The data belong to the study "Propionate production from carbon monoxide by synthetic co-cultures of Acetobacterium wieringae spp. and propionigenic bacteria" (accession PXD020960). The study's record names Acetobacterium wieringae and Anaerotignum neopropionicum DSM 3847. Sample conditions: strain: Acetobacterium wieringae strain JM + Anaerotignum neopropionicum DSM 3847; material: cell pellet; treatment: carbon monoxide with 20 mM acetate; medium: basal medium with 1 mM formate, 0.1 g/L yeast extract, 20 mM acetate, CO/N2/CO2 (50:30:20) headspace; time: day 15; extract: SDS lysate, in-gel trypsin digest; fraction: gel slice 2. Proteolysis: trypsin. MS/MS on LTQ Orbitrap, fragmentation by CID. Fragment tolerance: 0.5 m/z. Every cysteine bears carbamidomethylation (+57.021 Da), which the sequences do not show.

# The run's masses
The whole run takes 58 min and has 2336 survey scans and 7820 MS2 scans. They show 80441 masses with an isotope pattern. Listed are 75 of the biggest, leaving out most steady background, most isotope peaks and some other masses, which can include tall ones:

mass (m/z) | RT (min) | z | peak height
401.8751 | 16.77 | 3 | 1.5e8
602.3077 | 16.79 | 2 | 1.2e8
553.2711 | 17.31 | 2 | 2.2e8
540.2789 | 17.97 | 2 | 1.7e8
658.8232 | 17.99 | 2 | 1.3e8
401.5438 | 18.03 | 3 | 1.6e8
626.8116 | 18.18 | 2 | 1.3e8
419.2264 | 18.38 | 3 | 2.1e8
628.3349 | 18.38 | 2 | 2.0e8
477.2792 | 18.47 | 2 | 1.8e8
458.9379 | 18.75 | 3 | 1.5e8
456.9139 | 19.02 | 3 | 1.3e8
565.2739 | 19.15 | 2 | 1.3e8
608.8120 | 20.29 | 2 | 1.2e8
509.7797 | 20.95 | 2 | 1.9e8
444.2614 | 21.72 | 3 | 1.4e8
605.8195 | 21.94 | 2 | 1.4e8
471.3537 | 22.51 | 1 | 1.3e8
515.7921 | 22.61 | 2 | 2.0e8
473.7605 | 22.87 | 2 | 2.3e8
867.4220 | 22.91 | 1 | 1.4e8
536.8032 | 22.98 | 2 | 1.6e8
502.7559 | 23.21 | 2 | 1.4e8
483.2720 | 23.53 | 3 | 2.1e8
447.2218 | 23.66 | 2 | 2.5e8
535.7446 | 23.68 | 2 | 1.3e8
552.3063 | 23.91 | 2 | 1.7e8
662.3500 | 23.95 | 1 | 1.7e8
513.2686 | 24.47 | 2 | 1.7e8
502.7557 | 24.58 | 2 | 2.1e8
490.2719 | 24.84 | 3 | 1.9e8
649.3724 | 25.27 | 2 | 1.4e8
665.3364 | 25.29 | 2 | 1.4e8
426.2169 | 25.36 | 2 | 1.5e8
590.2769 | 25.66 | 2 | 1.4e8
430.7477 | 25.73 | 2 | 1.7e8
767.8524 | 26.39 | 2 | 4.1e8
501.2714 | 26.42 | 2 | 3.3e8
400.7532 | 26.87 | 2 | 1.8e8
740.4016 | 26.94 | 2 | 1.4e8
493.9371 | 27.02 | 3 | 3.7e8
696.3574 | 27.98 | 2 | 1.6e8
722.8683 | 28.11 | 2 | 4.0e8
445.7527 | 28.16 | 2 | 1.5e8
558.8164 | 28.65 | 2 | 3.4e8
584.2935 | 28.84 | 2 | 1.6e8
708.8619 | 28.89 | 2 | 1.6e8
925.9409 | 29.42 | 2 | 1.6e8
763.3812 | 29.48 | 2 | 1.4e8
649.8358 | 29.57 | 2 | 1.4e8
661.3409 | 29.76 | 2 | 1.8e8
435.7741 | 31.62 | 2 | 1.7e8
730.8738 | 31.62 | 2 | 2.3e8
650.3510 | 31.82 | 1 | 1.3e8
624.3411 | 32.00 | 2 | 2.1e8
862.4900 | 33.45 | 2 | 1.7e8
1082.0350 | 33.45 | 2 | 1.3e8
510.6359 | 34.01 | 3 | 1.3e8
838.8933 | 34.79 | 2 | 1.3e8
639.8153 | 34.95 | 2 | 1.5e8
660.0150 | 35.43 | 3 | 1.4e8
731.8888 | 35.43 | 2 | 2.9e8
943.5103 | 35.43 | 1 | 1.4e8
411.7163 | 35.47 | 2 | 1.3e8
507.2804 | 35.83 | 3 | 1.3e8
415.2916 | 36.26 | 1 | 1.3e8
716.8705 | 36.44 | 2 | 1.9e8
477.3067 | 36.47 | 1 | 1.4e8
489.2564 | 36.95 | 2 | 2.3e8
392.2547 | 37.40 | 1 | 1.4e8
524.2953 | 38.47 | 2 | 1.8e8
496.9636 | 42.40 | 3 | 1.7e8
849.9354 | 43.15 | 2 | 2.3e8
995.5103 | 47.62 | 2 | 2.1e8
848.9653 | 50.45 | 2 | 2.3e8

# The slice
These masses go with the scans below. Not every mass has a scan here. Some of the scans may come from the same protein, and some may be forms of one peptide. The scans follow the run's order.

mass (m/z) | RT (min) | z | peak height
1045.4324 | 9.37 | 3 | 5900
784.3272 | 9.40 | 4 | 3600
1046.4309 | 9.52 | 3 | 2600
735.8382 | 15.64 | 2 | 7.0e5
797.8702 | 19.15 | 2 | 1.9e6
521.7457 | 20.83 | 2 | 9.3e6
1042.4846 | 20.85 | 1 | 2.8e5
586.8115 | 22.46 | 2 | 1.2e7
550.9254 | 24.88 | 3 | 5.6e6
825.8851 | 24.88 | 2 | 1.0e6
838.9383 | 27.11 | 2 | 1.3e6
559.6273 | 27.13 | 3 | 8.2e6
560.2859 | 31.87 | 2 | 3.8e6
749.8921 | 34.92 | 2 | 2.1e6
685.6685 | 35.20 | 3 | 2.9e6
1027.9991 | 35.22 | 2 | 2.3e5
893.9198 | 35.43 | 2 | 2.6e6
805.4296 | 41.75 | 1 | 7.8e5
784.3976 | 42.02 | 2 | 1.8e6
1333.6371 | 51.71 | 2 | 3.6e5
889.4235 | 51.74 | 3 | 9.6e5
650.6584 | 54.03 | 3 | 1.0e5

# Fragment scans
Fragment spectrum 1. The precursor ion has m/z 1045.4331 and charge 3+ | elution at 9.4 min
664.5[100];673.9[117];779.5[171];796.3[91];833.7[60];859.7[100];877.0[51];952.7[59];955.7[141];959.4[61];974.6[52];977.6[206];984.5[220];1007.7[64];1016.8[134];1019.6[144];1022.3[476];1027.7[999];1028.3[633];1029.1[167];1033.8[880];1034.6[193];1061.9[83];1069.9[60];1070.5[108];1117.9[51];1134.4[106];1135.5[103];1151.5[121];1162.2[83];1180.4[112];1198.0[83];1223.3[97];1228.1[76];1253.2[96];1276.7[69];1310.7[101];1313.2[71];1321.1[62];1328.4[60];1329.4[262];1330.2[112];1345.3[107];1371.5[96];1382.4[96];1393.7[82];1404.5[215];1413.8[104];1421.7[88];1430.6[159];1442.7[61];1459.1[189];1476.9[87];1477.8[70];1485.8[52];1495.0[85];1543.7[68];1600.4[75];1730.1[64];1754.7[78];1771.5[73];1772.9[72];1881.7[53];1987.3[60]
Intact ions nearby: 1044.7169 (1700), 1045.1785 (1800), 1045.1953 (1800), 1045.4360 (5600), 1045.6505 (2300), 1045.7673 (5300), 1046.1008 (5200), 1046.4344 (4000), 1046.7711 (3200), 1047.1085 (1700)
Ion assignments:
664.5 b13(2+)
796.3 y18(2+)
833.7 y9
952.7 y21-H2O(2+)
959.4 y11-H2O
977.6 y11
984.5 b10
1034.6 y12
1070.5 b22-H2O(2+)
1151.5 b24(2+)
1180.4 b25(2+)
1228.1 b26-H2O(2+)
1310.7 b13-NH3
1382.4 y29(2+)
1421.7 b30-H2O(2+)
1485.8 b32-H2O(2+)
1495.0 b32(2+)
1543.7 b15
1754.7 b17-NH3
1771.5 b17
Top hit: AEGNGPSQNEDNNTDNNGGNTGGSGNNATTGAK (prob. 90%)
Source protein: non-specific serine/threonine protein kinase (prkC, A0A136WB45, Anaerotignum neopropionicum)

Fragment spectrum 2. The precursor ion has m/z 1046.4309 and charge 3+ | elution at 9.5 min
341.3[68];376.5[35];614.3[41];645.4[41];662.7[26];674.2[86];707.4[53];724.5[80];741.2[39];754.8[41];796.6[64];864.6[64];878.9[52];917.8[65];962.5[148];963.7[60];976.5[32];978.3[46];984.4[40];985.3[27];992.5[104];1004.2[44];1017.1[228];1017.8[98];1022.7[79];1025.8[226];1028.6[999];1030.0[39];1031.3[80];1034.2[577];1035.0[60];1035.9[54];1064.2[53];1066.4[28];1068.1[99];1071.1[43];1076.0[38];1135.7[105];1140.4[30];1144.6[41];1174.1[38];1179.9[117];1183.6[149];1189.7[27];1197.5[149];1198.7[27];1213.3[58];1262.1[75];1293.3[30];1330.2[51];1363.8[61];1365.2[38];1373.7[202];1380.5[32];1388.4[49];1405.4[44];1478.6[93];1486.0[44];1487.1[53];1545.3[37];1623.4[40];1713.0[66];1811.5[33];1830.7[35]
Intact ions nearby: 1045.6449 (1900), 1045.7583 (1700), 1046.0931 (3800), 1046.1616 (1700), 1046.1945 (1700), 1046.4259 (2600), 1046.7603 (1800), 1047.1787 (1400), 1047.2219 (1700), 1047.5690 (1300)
Ion assignments:
614.3 b7
645.4 y7-NH3
724.5 b8-H2O
796.6 y18(2+)
1034.2 y12
1035.0 y12+i
1071.1 b22-H2O(2+)
1135.7 y13
1197.5 y25(2+) or b12-NH3
1330.2 b28(2+)
1363.8 y16
Top hit: AEGN[Deamidated]GPSQNEDNNTDNNGGNTGGSGNNATTGAK selected as M+2 (prob. 55%); alternatively AEGNGPSQNEDNNTDNN[Deamidated]GGNTGGSGNNATTGAK selected as M+2 (prob. 15%); alternatively AEGNGPSQN[Deamidated]EDNNTDNNGGNTGGSGNNATTGAK selected as M+2 (prob. 5%)
Source protein: non-specific serine/threonine protein kinase (prkC, A0A136WB45, Anaerotignum neopropionicum), if the peptide is right

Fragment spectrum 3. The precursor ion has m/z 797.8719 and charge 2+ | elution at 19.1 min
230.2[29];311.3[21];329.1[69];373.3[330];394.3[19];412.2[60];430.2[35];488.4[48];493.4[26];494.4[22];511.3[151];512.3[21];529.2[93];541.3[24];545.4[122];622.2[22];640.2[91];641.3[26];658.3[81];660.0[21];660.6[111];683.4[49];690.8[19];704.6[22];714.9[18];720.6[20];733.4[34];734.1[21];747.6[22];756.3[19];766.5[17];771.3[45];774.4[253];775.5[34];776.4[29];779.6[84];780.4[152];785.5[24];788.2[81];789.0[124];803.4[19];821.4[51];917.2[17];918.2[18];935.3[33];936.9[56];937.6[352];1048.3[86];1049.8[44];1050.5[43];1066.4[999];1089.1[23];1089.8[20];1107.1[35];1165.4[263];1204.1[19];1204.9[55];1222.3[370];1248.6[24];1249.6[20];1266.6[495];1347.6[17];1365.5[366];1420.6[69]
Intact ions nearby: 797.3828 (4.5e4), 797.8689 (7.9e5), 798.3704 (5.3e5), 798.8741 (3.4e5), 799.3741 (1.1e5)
Ion assignments:
230.2 b2
311.3 b3-H2O
329.1 b3
373.3 y3
412.2 b4-H2O
430.2 b4
488.4 y4
511.3 b5-H2O
529.2 b5
545.4 y5
640.2 b6-H2O
658.3 b6
660.6 y6
683.4 y12(2+)
747.6 y13(2+)
756.3 y7-H2O
774.4 y7
775.5 y7+i
789.0 precursor-H2O(2+)
803.4 b7-H2O
821.4 b7
935.3 b8
937.6 y8
1048.3 y9-H2O
1050.5 b9
1066.4 y9
1165.4 y10
1222.3 b11
1248.6 y11-H2O
1266.6 y11
1347.6 y12-H2O
1365.5 y12
1420.6 b13
Top hit: TQVTVEYNDGDPTR (prob. 99%)
Source protein: S-adenosylmethionine synthase (metK, A0A5D0WH48, Acetobacterium wieringae)

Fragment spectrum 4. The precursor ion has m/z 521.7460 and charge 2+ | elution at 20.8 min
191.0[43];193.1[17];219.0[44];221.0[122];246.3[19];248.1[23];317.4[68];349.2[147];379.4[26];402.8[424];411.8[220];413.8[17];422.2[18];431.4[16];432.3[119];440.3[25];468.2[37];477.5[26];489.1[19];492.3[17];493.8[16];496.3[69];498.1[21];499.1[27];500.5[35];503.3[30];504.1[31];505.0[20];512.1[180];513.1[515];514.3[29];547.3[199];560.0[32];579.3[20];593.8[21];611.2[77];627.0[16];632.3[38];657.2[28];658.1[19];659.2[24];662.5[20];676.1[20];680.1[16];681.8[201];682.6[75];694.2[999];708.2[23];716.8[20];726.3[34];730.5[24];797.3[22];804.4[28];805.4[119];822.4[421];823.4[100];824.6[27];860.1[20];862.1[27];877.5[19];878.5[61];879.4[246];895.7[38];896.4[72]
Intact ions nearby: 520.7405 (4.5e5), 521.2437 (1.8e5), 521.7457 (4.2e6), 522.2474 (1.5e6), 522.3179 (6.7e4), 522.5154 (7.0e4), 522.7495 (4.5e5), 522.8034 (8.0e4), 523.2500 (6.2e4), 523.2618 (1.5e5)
Ion assignments:
221.0 b2
317.4 y3
349.2 b3
402.8 y7-H2O(2+)
411.8 y7(2+)
432.3 y4
468.2 a4
496.3 b4
513.1 precursor-H2O(2+)
547.3 y5
611.2 b5
694.2 y6
708.2 b6-H2O
726.3 b6
797.3 b7
804.4 y7-H2O
805.4 y7-NH3
822.4 y7
823.4 y7+i
878.5 b8-H2O
879.4 y8 or b8-NH3
896.4 b8
Top hit: YGQFDDAVK (prob. 99%)
Source protein: Iron-sulfur cluster assembly scaffold protein (FXB42_11935, A0A5D0WL89, Acetobacterium wieringae)

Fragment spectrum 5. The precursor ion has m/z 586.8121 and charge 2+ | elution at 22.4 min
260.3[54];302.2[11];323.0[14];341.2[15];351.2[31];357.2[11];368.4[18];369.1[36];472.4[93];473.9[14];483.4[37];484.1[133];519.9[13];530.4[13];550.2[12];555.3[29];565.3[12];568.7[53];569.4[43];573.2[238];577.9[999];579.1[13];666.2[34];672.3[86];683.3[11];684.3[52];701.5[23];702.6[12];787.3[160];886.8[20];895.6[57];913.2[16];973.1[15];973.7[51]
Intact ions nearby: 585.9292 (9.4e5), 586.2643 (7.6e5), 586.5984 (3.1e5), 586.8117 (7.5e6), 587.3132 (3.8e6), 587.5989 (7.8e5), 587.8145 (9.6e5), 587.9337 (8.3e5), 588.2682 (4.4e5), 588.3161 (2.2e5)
Ion assignments:
260.3 y2
369.1 b4-NH3
472.4 y4
483.4 b5-H2O
484.1 b5-NH3
555.3 y5-H2O
573.2 y5
577.9 precursor-H2O(2+)
672.3 y6
684.3 b7-NH3
701.5 b7
702.6 b7+i
787.3 y7
895.6 b9-H2O
973.7 y9
Top hit: QASVDVTPDLK (prob. 99%)
Source protein: NADP-reducing hydrogenase subunit HndC (hndD, A0A1F2PKU0, Acetobacterium wieringae)

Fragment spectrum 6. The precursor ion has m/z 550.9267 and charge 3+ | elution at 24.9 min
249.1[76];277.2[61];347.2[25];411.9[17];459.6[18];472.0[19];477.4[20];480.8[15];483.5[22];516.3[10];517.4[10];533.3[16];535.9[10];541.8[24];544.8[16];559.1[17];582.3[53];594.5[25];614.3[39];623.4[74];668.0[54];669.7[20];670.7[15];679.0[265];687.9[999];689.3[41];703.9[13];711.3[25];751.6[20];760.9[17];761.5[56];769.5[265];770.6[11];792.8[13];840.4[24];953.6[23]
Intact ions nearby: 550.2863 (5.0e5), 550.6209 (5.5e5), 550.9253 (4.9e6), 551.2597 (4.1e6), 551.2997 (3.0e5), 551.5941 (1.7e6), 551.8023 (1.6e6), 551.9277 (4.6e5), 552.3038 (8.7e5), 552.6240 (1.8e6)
Ion assignments:
277.2 b2
347.2 y6-H2O(2+)
477.4 y8(2+)
582.3 y5
614.3 y10-H2O(2+)
623.4 y10(2+)
679.0 y11-H2O(2+)
687.9 y11(2+)
711.3 y6
769.5 y12(2+)
840.4 y7
953.6 y8
Top hit: LYEEYLEEPNSHK (prob. 99%)
Source protein: NADP-reducing hydrogenase subunit HndC (hndD, A0A1F2PKU0, Acetobacterium wieringae)

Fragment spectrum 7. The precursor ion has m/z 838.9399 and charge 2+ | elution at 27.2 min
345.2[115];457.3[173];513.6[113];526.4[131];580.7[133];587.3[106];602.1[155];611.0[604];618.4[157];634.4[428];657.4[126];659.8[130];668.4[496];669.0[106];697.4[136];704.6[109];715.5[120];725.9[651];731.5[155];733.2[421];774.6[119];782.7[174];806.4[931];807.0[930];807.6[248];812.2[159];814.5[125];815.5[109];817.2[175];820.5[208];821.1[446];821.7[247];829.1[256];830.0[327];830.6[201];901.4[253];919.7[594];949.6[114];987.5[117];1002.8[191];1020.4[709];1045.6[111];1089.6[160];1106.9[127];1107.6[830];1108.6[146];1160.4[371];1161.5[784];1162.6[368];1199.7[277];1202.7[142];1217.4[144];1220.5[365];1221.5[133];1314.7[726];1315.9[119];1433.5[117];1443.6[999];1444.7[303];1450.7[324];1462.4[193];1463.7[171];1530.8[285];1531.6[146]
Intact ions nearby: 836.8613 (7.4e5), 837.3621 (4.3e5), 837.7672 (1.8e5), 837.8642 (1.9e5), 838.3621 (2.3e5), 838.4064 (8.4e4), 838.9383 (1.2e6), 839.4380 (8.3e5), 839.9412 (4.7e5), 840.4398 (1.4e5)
Ion assignments:
345.2 y3-H2O
457.3 b4
611.0 y11(2+)
634.4 y5
657.4 b6
668.4 y12(2+)
725.9 y13(2+)
733.2 y6
782.7 y14(2+)
814.5 y7-H2O
830.0 precursor-H2O(2+)
901.4 y8-H2O
919.7 y8
1020.4 y9
1089.6 y10-H2O
1107.6 y10
1108.6 y10+i
1199.7 b11
1202.7 y11-H2O
1220.5 y11
1221.5 y11+i
1314.7 b12
1315.9 b12+i
1443.6 b13
1444.7 b13+i
1450.7 y13
1530.8 b14
1531.6 b14+i
Top hit: LIDDLSTSVVRDESK (prob. 99%)
Source protein: NADP-reducing hydrogenase subunit HndC (hndD, A0A1F2PKU0, Acetobacterium wieringae)

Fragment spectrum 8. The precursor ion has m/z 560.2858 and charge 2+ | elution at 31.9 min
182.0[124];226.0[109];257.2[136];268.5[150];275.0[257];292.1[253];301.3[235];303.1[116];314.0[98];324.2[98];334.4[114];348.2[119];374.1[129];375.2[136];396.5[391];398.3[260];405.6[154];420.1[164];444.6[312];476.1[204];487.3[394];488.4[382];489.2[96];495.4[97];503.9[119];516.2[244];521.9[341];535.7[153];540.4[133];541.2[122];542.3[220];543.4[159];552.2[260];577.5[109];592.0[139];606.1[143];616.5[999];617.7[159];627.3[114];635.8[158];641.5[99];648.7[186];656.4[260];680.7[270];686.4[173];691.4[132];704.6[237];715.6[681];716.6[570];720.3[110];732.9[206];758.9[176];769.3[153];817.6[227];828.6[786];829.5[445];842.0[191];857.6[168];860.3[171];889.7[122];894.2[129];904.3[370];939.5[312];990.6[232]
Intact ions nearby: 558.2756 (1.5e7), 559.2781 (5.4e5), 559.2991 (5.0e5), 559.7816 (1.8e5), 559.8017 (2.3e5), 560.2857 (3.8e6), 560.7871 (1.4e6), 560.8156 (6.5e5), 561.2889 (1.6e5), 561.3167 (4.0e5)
Ion assignments:
292.1 b2
374.1 y4
487.3 y5
616.5 y6
715.6 y7
817.6 b7
828.6 y8
829.5 y8+i
Top hit: MCLVEIAGAR (prob. 99%)
Source protein: NADP-reducing hydrogenase subunit HndC (hndD, A0A1F2PKU0, Acetobacterium wieringae)

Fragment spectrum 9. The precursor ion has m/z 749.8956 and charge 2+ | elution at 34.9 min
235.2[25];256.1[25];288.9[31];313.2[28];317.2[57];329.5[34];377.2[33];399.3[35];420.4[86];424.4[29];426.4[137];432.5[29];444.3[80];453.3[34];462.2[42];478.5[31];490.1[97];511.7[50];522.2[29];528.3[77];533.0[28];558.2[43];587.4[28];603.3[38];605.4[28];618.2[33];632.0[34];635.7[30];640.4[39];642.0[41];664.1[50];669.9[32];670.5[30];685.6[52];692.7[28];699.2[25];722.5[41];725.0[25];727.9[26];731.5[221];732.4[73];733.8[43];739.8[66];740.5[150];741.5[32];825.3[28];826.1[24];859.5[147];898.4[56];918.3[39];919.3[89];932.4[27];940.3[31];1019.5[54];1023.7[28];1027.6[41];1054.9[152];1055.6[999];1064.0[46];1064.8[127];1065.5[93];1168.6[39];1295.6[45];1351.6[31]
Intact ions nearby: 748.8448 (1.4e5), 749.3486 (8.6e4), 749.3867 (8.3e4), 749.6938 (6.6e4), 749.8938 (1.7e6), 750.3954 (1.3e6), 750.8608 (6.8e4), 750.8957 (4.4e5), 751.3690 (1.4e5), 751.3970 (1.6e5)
Ion assignments:
256.1 b3-H2O
313.2 b4-H2O
317.2 y3
426.4 b5-H2O
444.3 b5
640.4 b7
642.0 y14(2+)
731.5 y7
732.4 y7+i
825.3 b10
859.5 y9
1055.6 y11
1168.6 y12
1295.6 b14
Top hit: SEGGLPVGAGLEDLGK (prob. 99%)
Source protein: Iron-sulfur cluster assembly scaffold protein (FXB42_11935, A0A5D0WL89, Acetobacterium wieringae)

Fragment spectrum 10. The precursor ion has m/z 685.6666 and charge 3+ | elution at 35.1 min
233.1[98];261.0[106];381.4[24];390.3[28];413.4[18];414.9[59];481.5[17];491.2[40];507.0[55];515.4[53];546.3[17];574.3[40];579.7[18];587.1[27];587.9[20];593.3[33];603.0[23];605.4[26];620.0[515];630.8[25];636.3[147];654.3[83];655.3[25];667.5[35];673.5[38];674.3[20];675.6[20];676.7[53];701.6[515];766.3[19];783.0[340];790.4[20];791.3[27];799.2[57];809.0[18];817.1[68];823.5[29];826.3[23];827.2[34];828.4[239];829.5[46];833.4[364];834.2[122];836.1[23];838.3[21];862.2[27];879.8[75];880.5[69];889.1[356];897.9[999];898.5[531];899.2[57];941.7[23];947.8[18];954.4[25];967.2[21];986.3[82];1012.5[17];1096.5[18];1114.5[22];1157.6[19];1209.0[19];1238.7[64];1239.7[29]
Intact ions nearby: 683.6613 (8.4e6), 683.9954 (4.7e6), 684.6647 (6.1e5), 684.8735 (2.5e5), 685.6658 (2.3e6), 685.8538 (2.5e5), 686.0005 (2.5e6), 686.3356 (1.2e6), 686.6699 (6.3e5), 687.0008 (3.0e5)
Ion assignments:
233.1 a2
261.0 b2
390.3 b3
414.9 y7(2+)
491.2 b4
507.0 y9(2+)
605.4 b10-H2O(2+)
620.0 y11(2+)
636.3 b5-H2O
654.3 b5
655.3 b5+i
701.6 y12(2+)
783.0 y13(2+)
799.2 b6-H2O
828.4 y7
829.5 y7+i
833.4 y14(2+)
889.1 y15-H2O(2+)
897.9 y15(2+)
954.4 y16(2+)
1012.5 y9
1114.5 b9
1238.7 y11
1239.7 y11+i
Top hit: FIETYYPEAIPHLSSCK (prob. 99%)
Source protein: NADP-reducing hydrogenase subunit HndC (hndD, A0A1F2PKU0, Acetobacterium wieringae)

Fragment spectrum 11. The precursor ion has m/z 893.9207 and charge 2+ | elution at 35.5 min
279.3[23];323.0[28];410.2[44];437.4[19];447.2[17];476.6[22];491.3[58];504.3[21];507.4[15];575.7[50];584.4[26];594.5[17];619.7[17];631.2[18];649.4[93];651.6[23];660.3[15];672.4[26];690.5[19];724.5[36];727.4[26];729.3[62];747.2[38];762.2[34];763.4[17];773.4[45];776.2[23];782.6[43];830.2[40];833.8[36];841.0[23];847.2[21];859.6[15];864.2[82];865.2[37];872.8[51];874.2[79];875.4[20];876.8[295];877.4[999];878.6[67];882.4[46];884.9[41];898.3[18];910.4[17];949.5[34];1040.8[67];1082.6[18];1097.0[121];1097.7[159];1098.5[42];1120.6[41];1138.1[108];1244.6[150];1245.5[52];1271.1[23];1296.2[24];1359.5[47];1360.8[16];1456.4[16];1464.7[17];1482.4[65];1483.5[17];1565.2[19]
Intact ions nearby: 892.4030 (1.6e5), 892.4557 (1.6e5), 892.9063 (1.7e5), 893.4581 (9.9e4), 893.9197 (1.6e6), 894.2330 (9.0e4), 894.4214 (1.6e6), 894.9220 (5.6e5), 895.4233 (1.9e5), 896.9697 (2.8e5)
Ion assignments:
410.2 b5-H2O
491.3 y5
649.4 y7
672.4 b7-H2O
729.3 b8-H2O
747.2 b8
762.2 y8-H2O
773.4 y15(2+)
877.4 y9
878.6 y9+i
882.4 a9
884.9 precursor-H2O(2+)
910.4 b9
1097.7 y11
1120.6 b11-H2O
1244.6 y12
1245.5 y12+i
1359.5 y13
Top hit: AGLGEDFGYPMGTSVTGK (prob. 99%)
Source protein: NADP-reducing hydrogenase subunit HndC (hndD, A0A1F2PKU0, Acetobacterium wieringae)

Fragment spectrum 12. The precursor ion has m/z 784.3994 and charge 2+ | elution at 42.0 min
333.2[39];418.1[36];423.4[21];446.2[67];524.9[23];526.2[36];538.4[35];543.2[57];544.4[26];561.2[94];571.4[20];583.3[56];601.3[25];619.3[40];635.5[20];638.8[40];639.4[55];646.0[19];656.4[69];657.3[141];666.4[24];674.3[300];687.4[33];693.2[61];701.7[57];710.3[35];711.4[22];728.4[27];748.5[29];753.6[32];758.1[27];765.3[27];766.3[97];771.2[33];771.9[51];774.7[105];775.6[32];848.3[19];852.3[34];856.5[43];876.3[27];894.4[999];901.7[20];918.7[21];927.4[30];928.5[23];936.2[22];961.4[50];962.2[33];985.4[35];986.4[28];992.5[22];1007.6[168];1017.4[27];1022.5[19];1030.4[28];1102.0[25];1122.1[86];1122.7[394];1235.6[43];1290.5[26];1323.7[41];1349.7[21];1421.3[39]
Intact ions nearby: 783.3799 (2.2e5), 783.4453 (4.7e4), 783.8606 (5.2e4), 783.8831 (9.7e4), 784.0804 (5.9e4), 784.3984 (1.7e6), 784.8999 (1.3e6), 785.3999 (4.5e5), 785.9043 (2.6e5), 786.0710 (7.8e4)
Ion assignments:
333.2 b3
418.1 a4
423.4 y3
446.2 b4
543.2 b5-H2O
544.4 b5-H2O+i
561.2 b5
583.3 y4
656.4 b6-H2O
657.3 b6-NH3
674.3 b6
894.4 y7
985.4 b9
986.4 b9+i
1007.6 y8
1122.7 y9
1235.6 y10
1349.7 y11
Top hit: MSNIDIPTLCYLK (prob. 99%)
Source protein: NADP-reducing hydrogenase subunit HndC (hndD, A0A1F2PKU0, Acetobacterium wieringae)

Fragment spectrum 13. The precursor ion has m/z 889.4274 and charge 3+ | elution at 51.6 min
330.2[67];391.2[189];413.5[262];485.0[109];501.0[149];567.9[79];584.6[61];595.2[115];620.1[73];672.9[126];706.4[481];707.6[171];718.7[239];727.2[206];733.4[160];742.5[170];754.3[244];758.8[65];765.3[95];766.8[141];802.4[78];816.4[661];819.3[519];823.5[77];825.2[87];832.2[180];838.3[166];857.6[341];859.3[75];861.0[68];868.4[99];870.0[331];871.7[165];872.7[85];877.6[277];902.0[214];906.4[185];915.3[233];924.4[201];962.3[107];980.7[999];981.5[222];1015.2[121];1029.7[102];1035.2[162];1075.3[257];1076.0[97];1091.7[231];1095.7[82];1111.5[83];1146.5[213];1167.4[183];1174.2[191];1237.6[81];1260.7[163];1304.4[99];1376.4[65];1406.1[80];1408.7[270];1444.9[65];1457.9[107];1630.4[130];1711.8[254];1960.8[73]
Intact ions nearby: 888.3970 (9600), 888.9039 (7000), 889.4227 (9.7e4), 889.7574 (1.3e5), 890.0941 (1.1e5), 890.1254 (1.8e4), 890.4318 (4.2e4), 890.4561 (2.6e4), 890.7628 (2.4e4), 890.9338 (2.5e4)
Ion assignments:
567.9 y10(2+)
620.1 b5
672.9 b12-H2O(2+)
706.4 y6
733.4 b6
766.8 b14(2+)
802.4 y7-NH3
816.4 b15(2+)
819.3 y7
924.4 b17(2+)
962.3 b8
980.7 b18(2+)
1015.2 y19-H2O(2+)
1029.7 b19(2+)
1035.2 y9
1075.3 b9
1146.5 b10
1167.4 b21(2+)
1260.7 b23(2+)
1304.4 y12
1960.8 b18
Top hit: SENCELQTLATDLGVSEIPFEGEK (prob. 90%)
Source protein: NADP-reducing hydrogenase subunit HndC (hndD, A0A1F2PKU0, Acetobacterium wieringae)

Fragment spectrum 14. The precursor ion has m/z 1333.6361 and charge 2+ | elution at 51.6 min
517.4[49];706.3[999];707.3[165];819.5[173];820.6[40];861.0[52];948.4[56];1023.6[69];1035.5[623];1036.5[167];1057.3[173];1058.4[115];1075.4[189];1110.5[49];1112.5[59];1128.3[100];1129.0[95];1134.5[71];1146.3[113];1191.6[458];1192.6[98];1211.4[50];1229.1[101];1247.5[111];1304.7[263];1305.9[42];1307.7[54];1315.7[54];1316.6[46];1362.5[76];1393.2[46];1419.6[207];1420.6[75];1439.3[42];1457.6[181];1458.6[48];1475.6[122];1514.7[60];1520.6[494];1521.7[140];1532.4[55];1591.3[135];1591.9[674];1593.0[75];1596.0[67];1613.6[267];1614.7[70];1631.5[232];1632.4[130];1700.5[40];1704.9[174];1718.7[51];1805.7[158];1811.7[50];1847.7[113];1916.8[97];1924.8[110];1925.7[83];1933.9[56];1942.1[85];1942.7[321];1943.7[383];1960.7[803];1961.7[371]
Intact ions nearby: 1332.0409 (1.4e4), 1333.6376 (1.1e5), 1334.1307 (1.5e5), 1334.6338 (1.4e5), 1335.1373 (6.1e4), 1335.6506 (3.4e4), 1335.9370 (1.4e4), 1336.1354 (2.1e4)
The same neutral mass as scan 13, at another charge and at about the same time. The peaks in common include scan 13's b9, b10, b18, y6, y7, y9 and y12.
Ion assignments:
706.3 y6
707.3 y6+i
819.5 y7
820.6 y7+i
861.0 b7
948.4 y8
1035.5 y9
1036.5 y9+i
1057.3 b9-H2O
1075.4 b9
1128.3 b10-H2O
1134.5 y10
1146.3 b10
1191.6 y11
1192.6 y11+i
1247.5 b11
1304.7 y12
1305.9 y12+i
1362.5 b12
1419.6 y13
1420.6 y13+i
1457.6 b13-H2O
1475.6 b13
1514.7 b14-H2O
1520.6 y14
1521.7 y14+i
1532.4 b14
1591.9 y15
1593.0 y15+i
1613.6 b15-H2O
1631.5 b15
1632.4 b15+i
1704.9 y16
1718.7 b16
1805.7 y17
1847.7 b17
1916.8 y18-NH3
1933.9 y18
1942.7 b18-H2O
1943.7 b18-H2O+i
1960.7 b18
1961.7 b18+i
Top hit: SENCELQTLATDLGVSEIPFEGEK (prob. 99%)
Source protein: NADP-reducing hydrogenase subunit HndC (hndD, A0A1F2PKU0, Acetobacterium wieringae)

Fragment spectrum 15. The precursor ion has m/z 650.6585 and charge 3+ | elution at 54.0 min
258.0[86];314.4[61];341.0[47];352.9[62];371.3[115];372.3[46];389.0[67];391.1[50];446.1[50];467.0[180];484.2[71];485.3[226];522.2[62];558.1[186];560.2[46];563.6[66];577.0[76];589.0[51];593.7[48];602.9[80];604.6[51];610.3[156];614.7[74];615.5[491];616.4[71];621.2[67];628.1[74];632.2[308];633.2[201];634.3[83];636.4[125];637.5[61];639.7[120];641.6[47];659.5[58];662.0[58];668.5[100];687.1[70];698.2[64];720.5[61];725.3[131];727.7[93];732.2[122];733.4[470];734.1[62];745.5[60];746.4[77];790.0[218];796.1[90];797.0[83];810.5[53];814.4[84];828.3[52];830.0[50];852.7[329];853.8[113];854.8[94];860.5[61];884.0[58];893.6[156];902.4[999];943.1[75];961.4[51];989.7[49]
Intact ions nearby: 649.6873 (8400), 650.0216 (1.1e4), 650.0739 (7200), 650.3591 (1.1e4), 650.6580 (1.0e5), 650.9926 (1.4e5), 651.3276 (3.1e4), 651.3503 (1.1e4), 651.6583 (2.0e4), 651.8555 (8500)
Ion assignments:
467.0 y8(2+)
485.3 b4
610.3 y11-H2O(2+)
733.4 y13(2+)
852.7 b15(2+)
860.5 b7
893.6 b16-H2O(2+)
902.4 b16(2+)
961.4 b8
989.7 y9
Top hit: ENLKEVM[Oxidation]TGGNPDRFVK (prob. 40%)
Source protein: Methylcobalamin:coenzyme M methyltransferase (ACWI_34360, A0A1F2PDQ4, Acetobacterium wieringae), if the peptide is right

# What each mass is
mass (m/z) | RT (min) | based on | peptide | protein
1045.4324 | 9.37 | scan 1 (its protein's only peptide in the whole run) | AEGNGPSQNEDNNTDNNGGNTGGSGNNATTGAK | prkC (rests on one peptide)
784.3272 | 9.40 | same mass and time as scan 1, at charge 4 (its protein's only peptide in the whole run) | AEGNGPSQNEDNNTDNNGGNTGGSGNNATTGAK | prkC (rests on one peptide)
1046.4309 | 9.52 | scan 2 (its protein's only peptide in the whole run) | AEGN[Deamidated]GPSQNEDNNTDNNGGNTGGSGNNATTGAK selected as M+2 (uncertain) | prkC, if the peptide is right (rests on one peptide)
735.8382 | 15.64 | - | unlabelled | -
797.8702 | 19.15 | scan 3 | TQVTVEYNDGDPTR | metK
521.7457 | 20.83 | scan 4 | YGQFDDAVK | Iron-sulfur cluster assembly scaffold protein (A0A5D0WL89)
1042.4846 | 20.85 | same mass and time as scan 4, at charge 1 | YGQFDDAVK | Iron-sulfur cluster assembly scaffold protein (A0A5D0WL89)
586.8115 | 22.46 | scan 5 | QASVDVTPDLK | hndD
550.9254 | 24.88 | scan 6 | LYEEYLEEPNSHK | hndD
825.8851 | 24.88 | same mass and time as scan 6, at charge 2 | LYEEYLEEPNSHK | hndD
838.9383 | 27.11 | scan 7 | LIDDLSTSVVRDESK | hndD
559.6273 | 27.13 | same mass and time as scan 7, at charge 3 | LIDDLSTSVVRDESK | hndD
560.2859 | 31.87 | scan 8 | MCLVEIAGAR | hndD
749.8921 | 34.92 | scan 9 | SEGGLPVGAGLEDLGK | Iron-sulfur cluster assembly scaffold protein (A0A5D0WL89)
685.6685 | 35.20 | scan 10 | FIETYYPEAIPHLSSCK | hndD
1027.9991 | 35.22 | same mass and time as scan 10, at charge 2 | FIETYYPEAIPHLSSCK | hndD
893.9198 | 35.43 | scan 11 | AGLGEDFGYPMGTSVTGK | hndD
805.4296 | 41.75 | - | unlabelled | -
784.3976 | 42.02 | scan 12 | MSNIDIPTLCYLK | hndD
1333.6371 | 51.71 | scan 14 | SENCELQTLATDLGVSEIPFEGEK | hndD
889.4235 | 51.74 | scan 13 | SENCELQTLATDLGVSEIPFEGEK | hndD
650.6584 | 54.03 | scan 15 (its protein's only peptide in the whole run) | ENLKEVM[Oxidation]TGGNPDRFVK (only a guess) | Methylcobalamin:coenzyme M methyltransferase (A0A1F2PDQ4), if the peptide is right (rests on one peptide)

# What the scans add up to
- Scans 4 and 9: 2 peptides of Iron-sulfur cluster assembly scaffold protein (FXB42_11935, A0A5D0WL89, Acetobacterium wieringae). These scans cover residues 130-145 and 215-223 of its 230 residues.
- Scans 5, 6, 7, 8, 10, 11, 12, 13 and 14: 8 peptides of NADP-reducing hydrogenase subunit HndC (hndD, A0A1F2PKU0, Acetobacterium wieringae). These scans cover residues 27-39, 49-58, 106-129, 133-147, 236-253, 307-323, 457-467 and 555-567 of its 583 residues.